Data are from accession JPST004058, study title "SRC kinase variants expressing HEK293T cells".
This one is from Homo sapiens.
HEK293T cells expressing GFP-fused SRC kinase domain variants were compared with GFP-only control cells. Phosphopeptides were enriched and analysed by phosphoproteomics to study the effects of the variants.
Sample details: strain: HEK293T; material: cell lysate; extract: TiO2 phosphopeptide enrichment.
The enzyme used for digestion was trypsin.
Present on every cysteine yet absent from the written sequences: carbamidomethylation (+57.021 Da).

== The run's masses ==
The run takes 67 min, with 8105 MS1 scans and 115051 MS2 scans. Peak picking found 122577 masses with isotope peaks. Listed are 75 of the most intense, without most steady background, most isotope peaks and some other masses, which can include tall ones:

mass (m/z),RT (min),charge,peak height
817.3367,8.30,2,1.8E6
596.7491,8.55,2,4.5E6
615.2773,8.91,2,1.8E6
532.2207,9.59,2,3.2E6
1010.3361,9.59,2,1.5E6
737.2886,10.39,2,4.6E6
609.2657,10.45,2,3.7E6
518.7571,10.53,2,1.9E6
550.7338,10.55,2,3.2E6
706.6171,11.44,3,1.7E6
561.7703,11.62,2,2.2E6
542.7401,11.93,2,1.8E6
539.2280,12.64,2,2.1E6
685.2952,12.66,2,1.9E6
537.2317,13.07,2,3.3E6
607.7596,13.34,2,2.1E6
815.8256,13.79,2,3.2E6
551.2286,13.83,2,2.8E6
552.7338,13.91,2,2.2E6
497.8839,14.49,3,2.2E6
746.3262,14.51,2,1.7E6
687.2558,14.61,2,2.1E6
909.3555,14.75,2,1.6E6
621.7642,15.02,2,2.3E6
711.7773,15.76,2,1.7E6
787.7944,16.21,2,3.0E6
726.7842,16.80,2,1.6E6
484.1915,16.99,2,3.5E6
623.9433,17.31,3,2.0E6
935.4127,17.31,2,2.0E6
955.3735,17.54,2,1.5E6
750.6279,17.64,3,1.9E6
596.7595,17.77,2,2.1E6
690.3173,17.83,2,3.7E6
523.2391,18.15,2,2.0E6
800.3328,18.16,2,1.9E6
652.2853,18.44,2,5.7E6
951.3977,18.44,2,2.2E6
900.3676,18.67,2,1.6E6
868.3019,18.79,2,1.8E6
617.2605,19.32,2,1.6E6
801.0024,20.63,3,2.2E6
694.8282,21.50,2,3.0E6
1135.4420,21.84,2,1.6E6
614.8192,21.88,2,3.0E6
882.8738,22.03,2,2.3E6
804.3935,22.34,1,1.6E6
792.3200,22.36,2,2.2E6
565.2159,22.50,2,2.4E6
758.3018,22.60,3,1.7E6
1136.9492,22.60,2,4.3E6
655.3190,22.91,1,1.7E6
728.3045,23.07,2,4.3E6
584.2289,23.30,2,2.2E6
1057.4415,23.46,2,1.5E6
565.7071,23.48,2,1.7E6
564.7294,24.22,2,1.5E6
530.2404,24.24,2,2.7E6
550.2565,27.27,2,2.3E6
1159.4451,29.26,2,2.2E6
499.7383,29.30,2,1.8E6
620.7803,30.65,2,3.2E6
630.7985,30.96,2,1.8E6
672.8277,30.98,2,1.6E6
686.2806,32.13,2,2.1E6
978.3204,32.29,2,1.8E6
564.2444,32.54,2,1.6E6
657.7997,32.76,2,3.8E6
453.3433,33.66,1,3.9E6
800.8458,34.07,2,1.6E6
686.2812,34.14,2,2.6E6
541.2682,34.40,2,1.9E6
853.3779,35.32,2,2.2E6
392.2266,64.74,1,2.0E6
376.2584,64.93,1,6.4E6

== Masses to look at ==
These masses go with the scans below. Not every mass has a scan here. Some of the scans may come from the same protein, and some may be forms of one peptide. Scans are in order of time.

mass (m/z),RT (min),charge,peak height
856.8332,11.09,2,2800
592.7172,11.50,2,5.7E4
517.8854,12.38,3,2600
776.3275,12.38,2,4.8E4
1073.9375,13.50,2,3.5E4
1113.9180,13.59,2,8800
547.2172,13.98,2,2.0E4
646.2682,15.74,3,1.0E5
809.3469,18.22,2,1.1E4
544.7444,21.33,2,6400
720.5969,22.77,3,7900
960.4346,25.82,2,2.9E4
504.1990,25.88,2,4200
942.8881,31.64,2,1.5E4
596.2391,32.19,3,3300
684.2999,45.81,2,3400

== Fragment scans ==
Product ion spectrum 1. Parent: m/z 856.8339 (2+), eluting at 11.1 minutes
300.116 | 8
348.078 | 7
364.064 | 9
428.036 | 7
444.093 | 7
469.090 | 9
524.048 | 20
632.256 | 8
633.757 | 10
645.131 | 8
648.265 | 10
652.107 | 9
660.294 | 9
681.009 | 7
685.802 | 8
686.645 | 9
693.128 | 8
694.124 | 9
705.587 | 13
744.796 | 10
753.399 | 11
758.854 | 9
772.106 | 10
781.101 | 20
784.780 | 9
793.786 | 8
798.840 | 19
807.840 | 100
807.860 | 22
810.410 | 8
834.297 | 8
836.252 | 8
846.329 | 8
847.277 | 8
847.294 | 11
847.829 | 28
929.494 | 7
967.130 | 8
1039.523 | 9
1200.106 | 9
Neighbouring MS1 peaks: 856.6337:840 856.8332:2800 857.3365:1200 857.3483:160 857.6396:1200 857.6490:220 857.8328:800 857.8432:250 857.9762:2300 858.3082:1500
Interpretation: RSY(ph)S(ph)PDGKESPSDK
How sure: 0.15
Could also be: RSYS(ph)PDGKES(ph)PSDK (0.10); RSY(ph)SPDGKES(ph)PSDK (0.05); RSYSPDGKES(ph)PS(ph)DK (0.05); another sequence or form (0.65)
From: Matrin-3 (MATR3, P43243), if the peptide is right
Matched peaks (best match):
- 633.757: b11-98^2
- 807.840: precursor-98^2
- 847.829: precursor-18^2

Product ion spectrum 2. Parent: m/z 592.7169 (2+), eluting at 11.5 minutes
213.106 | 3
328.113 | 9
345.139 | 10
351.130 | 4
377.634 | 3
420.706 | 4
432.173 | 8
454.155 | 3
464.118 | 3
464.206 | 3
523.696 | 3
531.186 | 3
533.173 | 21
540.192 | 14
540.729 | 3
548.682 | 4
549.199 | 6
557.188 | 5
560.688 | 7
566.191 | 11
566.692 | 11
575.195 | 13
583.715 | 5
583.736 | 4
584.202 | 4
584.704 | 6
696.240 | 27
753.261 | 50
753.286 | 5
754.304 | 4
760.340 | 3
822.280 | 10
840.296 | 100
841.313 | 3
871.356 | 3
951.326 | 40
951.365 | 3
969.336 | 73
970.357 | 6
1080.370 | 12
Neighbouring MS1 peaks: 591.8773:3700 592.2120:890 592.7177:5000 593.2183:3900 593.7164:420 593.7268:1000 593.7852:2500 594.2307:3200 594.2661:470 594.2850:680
Interpretation: SQESGYY(ph)DR
How sure: 0.98
From: Matrin-3 (MATR3, P43243)
Matched peaks:
- 533.173: y3
- 696.240: y4
- 753.261: y5
- 840.296: y6
- 969.336: y7
- 549.199: y8^2
- 345.139: b3
- 432.173: b4
- 822.280: y6-18
- 951.326: y7-18
- 1080.370: y8-17
- 540.192: y8-18^2
- 328.113: b3-17
- 583.715: precursor-18^2
- 584.202: precursor-17^2

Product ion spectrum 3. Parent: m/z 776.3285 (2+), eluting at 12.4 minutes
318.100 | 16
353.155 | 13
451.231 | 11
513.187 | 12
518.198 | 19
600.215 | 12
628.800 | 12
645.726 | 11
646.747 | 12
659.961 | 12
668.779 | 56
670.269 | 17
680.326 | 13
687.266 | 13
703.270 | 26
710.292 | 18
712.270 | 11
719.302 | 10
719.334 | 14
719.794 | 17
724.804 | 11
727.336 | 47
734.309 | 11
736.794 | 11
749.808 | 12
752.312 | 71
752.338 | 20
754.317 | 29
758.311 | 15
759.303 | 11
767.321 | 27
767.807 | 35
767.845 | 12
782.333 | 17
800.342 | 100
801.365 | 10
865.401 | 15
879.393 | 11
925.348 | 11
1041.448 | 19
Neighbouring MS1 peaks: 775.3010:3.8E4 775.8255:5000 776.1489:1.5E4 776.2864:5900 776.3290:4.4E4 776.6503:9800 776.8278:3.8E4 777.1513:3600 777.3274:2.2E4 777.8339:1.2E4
Interpretation: NTHCSSLPHY(ph)QK
How sure: 0.99
From: Matrin-3 (MATR3, P43243)
Matched peaks:
- 518.198: y3
- 752.312: y5
- 865.401: y6
- 668.779: y10^2
- 719.302: y11^2
- 353.155: b3
- 513.187: b4
- 600.215: b5
- 800.342: b7
- 703.270: b11^2
- 710.292: y11-18^2
- 782.333: b7-18
- 727.336: precursor-98^2
- 767.321: precursor-18^2
- 767.807: precursor-17^2

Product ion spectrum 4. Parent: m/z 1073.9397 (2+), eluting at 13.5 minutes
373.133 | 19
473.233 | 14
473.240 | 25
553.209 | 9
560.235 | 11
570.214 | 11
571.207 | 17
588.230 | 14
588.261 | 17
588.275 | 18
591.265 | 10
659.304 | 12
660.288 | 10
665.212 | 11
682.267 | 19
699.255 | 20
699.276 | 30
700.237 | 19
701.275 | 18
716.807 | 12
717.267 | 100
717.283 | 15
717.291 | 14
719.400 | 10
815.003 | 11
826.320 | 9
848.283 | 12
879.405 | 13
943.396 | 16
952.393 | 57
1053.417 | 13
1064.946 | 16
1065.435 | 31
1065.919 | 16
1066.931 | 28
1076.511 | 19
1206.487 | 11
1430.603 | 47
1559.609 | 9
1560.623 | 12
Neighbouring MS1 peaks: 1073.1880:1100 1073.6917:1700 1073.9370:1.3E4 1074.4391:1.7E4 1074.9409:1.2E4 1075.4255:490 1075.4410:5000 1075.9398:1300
Interpretation: NEENTEPGAESSENADDPNK
How sure: 0.90
From: Matrin-3 (MATR3, P43243)
Matched peaks:
- 473.233: y4
- 588.261: y5
- 659.304: y6
- 1430.603: y14
- 952.393: y18^2
- 373.133: b3
- 588.230: b5
- 717.267: b6
- 1559.609: b15
- 943.396: y18-18^2
- 570.214: b5-18
- 571.207: b5-17
- 699.255: b6-18
- 700.237: b6-17
- 1053.417: b10-18
- 560.235: a5
- 1064.946: precursor-18^2
- 1065.435: precursor-17^2
- 1560.623: b15 iso1

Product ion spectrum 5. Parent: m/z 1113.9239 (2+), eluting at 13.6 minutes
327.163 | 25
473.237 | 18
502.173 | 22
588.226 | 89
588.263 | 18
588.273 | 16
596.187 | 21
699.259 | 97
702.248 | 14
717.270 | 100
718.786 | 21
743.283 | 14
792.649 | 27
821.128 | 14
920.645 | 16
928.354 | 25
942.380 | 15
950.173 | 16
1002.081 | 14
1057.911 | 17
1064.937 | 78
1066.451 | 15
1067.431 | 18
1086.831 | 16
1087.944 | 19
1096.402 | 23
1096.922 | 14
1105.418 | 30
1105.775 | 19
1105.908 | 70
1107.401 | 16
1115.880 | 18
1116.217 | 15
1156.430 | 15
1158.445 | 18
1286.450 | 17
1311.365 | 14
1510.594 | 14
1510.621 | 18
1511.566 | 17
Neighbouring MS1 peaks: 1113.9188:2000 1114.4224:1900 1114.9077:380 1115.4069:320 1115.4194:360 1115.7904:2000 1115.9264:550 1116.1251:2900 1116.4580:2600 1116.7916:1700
Interpretation: NEENTEPGAESS(ph)ENADDPNK
How sure: 0.50
Could also be: NEENTEPGAES(ph)SENADDPNK (0.40)
From: Matrin-3 (MATR3, P43243)
Matched peaks (best match):
- 473.237: y4
- 588.263: y5
- 1156.430: y10
- 588.226: b5
- 717.270: b6
- 942.380: b9
- 1158.445: b11
- 699.259: b6-18
- 1064.937: precursor-98^2
- 1105.418: precursor-17^2

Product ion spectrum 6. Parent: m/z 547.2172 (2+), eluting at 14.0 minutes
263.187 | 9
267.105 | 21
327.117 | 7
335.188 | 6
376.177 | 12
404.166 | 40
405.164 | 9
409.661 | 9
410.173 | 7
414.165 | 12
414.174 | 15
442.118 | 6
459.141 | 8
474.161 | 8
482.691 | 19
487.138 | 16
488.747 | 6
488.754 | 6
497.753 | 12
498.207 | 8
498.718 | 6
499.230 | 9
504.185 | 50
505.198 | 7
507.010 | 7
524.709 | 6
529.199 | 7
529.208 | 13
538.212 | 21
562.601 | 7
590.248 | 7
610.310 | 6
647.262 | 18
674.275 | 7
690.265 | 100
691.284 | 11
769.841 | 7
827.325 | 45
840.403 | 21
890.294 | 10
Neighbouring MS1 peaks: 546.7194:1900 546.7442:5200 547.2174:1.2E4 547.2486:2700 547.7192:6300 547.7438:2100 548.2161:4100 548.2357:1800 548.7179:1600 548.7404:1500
Interpretation: (ac)-SHHWGY(ph)GK
How sure: 0.99
From: Carbonic anhydrase 2 (CA2, P00918)
Matched peaks:
- 504.185: y4
- 690.265: y5
- 827.325: y6
- 414.165: y6^2
- 482.691: y7^2
- 267.105: b2
- 404.166: b3
- 590.248: b4
- 647.262: b5
- 890.294: b6
- 474.161: b7^2
- 376.177: a3
- 538.212: precursor-18^2
- 487.138: internal WGY(ph)

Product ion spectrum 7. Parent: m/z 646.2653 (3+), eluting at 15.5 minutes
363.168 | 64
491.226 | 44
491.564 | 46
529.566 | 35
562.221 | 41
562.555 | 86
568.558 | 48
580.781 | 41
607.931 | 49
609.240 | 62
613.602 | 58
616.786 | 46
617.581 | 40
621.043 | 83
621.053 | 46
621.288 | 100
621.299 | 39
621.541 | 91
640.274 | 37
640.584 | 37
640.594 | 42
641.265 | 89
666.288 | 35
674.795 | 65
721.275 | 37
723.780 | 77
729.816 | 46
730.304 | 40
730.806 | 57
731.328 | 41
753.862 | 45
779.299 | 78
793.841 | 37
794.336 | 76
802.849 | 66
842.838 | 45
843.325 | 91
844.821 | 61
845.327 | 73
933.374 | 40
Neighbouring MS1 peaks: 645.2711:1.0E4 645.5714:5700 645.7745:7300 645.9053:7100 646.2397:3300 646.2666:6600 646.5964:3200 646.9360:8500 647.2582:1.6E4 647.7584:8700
Interpretation: SFQQS(ph)SLSRDS(ph)QGHGR
How sure: 0.20
Could also be: SFQQSS(ph)LSRDS(ph)QGHGR (0.20); SFQQS(ph)S(ph)LSRDSQGHGR (0.15); SFQQS(ph)SLS(ph)RDSQGHGR (0.15); another sequence or form (0.30)
From: Matrin-3 (MATR3, P43243), if the peptide is right
Matched peaks (best match):
- 721.275: y6
- 640.274: y11^2
- 723.780: y12^2
- 363.168: b3
- 491.226: b4
- 674.795: y12-98^2
- 779.299: y13-17^2
- 802.849: y14-98^2
- 842.838: y14-18^2
- 843.325: y14-17^2
- 844.821: b14-17^2
- 613.602: precursor-98^3
- 640.584: precursor-17^3
- 845.327: b14-17^2 iso1

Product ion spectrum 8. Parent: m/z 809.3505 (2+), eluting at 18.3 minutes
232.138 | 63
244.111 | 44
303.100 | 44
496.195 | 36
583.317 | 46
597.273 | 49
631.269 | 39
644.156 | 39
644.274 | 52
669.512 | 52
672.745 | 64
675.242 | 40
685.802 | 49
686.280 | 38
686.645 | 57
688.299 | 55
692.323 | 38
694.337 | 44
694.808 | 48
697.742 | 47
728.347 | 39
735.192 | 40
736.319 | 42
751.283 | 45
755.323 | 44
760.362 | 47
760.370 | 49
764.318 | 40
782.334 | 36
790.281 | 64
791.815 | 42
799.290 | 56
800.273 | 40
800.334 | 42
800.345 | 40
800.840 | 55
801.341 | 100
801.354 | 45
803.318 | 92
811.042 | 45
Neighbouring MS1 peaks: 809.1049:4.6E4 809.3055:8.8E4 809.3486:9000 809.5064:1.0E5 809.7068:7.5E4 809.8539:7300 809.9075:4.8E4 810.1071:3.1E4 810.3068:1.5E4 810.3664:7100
Interpretation: TEEGPTLSY(ph)GRDGR
How sure: 0.35
Could also be: TEEGPTLS(ph)YGRDGR (0.15); another sequence or form (0.50)
From: Matrin-3 (MATR3, P43243), if the peptide is right
Matched peaks (best match):
- 232.138: y2
- 803.318: y6
- 728.347: b7
- 685.802: y12-17^2
- 496.195: b5-18
- 760.362: precursor-98^2
- 800.345: precursor-18^2
- 800.840: precursor-17^2
- 801.341: precursor-17^2 iso1

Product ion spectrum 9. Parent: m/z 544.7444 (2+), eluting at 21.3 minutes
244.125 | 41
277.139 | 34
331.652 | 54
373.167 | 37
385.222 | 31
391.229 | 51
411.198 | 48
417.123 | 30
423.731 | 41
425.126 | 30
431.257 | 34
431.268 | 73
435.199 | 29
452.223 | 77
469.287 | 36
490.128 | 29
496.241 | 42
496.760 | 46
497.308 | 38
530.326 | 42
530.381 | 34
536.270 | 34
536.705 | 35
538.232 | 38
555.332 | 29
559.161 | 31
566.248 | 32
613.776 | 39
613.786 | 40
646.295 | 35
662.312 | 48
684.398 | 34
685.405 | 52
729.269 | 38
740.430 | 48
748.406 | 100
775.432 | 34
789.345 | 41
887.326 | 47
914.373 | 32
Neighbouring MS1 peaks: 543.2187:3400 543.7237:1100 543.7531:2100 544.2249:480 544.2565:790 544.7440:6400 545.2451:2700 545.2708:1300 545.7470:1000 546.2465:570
Interpretation: Y(ph)PM(ox)AVGLNK
How sure: 0.90
From: Large ribosomal subunit protein eL36 (RPL36, Q9Y3U8)
Matched peaks:
- 431.257: y4
- 530.326: y5
- 748.406: y7
- 559.161: b4
- 244.125: y2-17

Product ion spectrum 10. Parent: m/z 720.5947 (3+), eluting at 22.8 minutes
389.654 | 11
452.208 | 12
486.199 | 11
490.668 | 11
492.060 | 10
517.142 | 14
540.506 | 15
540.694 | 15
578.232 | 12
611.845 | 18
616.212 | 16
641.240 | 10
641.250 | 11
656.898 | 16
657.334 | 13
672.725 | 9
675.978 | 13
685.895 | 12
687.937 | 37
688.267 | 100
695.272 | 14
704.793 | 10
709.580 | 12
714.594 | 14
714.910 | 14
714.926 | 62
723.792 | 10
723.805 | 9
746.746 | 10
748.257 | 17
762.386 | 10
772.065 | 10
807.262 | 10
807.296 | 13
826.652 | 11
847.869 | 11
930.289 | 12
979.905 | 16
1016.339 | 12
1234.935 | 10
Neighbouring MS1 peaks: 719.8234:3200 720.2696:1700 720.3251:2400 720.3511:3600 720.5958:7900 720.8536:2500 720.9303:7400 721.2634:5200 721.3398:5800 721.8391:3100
Interpretation: CRDDS(ph)FFGETSHNY(ph)HK
How sure: 0.50
Could also be: CRDDSFFGETS(ph)HNY(ph)HK (0.25); CRDDSFFGET(ph)SHNY(ph)HK (0.15)
From: Matrin-3 (MATR3, P43243)
Matched peaks (best match):
- 641.240: y4
- 389.654: y5^2
- 723.792: y11^2
- 807.296: y12^2
- 641.250: y10-18^2
- 616.212: b5-98
- 930.289: b14-17^2
- 687.937: precursor-98^3
- 714.594: precursor-18^3
- 714.926: precursor-17^3

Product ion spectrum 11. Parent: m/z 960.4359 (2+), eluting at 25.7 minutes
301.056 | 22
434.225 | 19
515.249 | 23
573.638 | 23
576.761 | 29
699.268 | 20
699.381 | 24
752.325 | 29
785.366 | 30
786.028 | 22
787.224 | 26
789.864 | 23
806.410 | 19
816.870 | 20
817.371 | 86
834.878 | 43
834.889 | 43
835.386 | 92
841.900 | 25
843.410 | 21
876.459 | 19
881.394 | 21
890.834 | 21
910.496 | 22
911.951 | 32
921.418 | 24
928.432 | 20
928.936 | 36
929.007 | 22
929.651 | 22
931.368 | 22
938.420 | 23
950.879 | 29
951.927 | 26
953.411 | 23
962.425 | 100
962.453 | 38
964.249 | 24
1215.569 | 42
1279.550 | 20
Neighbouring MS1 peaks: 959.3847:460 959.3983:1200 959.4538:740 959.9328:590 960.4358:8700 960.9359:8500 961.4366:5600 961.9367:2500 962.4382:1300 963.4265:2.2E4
Interpretation: TGQPM(ox)INLY(ph)TDRETGK
How sure: 0.60
Could also be: TGQPM(ox)INLYT(ph)DRETGK (0.20); TGQPM(ox)INLYTDRET(ph)GK (0.05)
From: RNA-binding protein FUS (FUS, P35637)
Matched peaks (best match):
- 434.225: y4
- 806.410: y7
- 817.371: y13^2
- 881.394: y14^2
- 785.366: y13-64^2
- 928.432: precursor-64^2
- 951.927: precursor-17^2
- 928.936: precursor-64^2 iso1

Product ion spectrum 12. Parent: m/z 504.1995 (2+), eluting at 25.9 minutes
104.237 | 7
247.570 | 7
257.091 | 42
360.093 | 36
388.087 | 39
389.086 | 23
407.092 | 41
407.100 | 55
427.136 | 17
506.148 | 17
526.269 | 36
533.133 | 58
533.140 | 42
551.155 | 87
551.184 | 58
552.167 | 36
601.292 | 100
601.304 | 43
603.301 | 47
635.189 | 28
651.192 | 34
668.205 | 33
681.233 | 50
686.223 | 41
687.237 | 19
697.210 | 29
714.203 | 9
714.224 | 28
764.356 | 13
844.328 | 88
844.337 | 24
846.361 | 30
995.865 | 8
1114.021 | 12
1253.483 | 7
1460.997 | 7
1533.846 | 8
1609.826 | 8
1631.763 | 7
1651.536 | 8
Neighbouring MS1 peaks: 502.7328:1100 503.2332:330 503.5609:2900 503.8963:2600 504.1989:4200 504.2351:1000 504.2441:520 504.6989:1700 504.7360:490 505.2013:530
Interpretation: Y(ph)YGSYFK
How sure: 0.80
Could also be: YY(ph)GSYFK (0.20)
From: Serine/threonine-protein kinase 4 (STK4, Q13043) (or a close relative)
Matched peaks (best match):
- 601.292: y5
- 764.356: y6
- 407.100: b2
- 551.155: b4
- 714.224: b5
- 526.269: y4-18
- 389.086: b2-18
- 533.140: b4-18
- 686.223: a5

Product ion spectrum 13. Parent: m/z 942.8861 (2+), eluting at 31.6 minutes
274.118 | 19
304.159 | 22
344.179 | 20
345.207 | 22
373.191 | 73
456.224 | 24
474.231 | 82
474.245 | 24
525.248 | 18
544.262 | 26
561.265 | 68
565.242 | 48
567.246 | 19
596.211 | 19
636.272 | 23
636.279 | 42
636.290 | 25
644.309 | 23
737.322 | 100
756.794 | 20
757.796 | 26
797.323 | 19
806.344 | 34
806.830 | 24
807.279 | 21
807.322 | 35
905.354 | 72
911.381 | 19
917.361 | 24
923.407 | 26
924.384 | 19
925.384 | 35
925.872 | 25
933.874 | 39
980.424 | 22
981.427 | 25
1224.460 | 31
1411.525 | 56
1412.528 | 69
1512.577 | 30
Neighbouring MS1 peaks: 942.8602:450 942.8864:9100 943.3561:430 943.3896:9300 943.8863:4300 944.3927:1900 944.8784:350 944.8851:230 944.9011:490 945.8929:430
Interpretation: GYVGDGLTCY(ph)GNIMER
How sure: 0.35
Could also be: GYVGDGLT(ph)CYGNIMER (0.20); another sequence or form (0.45)
From: Stabilin-2 (STAB2, Q8WWQ8), if the peptide is right
Matched peaks (best match):
- 304.159: y2
- 923.407: b9
- 905.354: y15-18^2
- 644.309: b7-18
- 933.874: precursor-18^2

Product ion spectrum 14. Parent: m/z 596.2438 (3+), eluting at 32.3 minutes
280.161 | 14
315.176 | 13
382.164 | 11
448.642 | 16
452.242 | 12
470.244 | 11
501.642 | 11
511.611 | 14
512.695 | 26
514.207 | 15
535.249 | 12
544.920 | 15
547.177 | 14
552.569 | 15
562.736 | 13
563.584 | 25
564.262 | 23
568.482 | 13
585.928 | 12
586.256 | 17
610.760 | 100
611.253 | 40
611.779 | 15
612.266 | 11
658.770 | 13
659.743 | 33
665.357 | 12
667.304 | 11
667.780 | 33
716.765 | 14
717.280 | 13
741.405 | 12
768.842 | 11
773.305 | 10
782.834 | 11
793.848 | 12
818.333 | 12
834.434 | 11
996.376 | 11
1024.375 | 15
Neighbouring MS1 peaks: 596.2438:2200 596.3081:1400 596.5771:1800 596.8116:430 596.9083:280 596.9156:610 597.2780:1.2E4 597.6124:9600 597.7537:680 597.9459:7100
Interpretation: GPSLNPVLDY(ph)DHGS(ph)R
How sure: 0.90
From: Matrin-3 (MATR3, P43243)
Matched peaks:
- 659.743: y10^2
- 716.765: y11^2
- 773.305: y12^2
- 665.357: b7
- 1024.375: y8-98
- 512.695: y8-98^2
- 610.760: y10-98^2
- 667.780: y11-98^2
- 563.584: precursor-98^3

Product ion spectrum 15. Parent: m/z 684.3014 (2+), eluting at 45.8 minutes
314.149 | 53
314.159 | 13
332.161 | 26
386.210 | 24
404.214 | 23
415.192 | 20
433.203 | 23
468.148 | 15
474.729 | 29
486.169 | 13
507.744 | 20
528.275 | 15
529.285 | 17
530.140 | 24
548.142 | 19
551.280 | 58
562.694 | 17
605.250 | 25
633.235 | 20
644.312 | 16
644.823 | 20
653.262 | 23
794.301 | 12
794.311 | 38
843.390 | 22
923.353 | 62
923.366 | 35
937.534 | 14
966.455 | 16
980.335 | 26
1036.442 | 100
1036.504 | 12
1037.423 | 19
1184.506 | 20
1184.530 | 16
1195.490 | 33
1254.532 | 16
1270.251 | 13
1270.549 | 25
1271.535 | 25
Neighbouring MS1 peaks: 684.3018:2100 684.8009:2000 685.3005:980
Interpretation: PSFLEY(ph)FEQK
How sure: 0.99
From: Serine/threonine-protein kinase 4 (STK4, Q13043)
Matched peaks:
- 404.214: y3
- 551.280: y4
- 794.311: y5
- 923.353: y6
- 1036.442: y7
- 1270.549: y9
- 332.161: b3
- 314.149: b3-18
- 633.235: internal FLEY(ph)

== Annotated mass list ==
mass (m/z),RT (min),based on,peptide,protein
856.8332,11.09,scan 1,RSY(ph)S(ph)PDGKESPSDK (only a guess),"MATR3, if the peptide is right"
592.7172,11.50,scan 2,SQESGYY(ph)DR,MATR3
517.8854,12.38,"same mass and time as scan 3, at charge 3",NTHCSSLPHY(ph)QK,MATR3
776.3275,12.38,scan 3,NTHCSSLPHY(ph)QK,MATR3
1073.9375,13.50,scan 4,NEENTEPGAESSENADDPNK,MATR3
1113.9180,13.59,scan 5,NEENTEPGAESS(ph)ENADDPNK (site uncertain),MATR3
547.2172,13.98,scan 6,(ac)-SHHWGY(ph)GK,CA2
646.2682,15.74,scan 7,SFQQS(ph)SLSRDS(ph)QGHGR (only a guess),"MATR3, if the peptide is right"
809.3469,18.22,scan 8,TEEGPTLSY(ph)GRDGR (only a guess),"MATR3, if the peptide is right"
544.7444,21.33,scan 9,Y(ph)PM(ox)AVGLNK,RPL36
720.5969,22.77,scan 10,CRDDS(ph)FFGETSHNY(ph)HK (site uncertain),MATR3
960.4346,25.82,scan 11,TGQPM(ox)INLY(ph)TDRETGK (site uncertain),FUS
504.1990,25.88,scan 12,Y(ph)YGSYFK (site uncertain),STK4 (or a close relative)
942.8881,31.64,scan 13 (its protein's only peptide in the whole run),GYVGDGLTCY(ph)GNIMER (only a guess),"STAB2, if the peptide is right (rests on one peptide)"
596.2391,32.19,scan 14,GPSLNPVLDY(ph)DHGS(ph)R,MATR3
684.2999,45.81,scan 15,PSFLEY(ph)FEQK,STK4

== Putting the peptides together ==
- Scans 2, 3, 4, 5, 10 and 14: 5 peptides of Matrin-3 (MATR3, P43243). These scans cover residues 193-216, 230-245, 737-756 and 818-829 of its 847 residues. Scans 1, 7 and 8 may belong here too.
- Scans 12 and 15: 2 peptides of Serine/threonine-protein kinase 4 (STK4, Q13043). These scans cover residues 88-94 and 393-402 of its 487 residues. 1 of the peptides could also come from a close relative.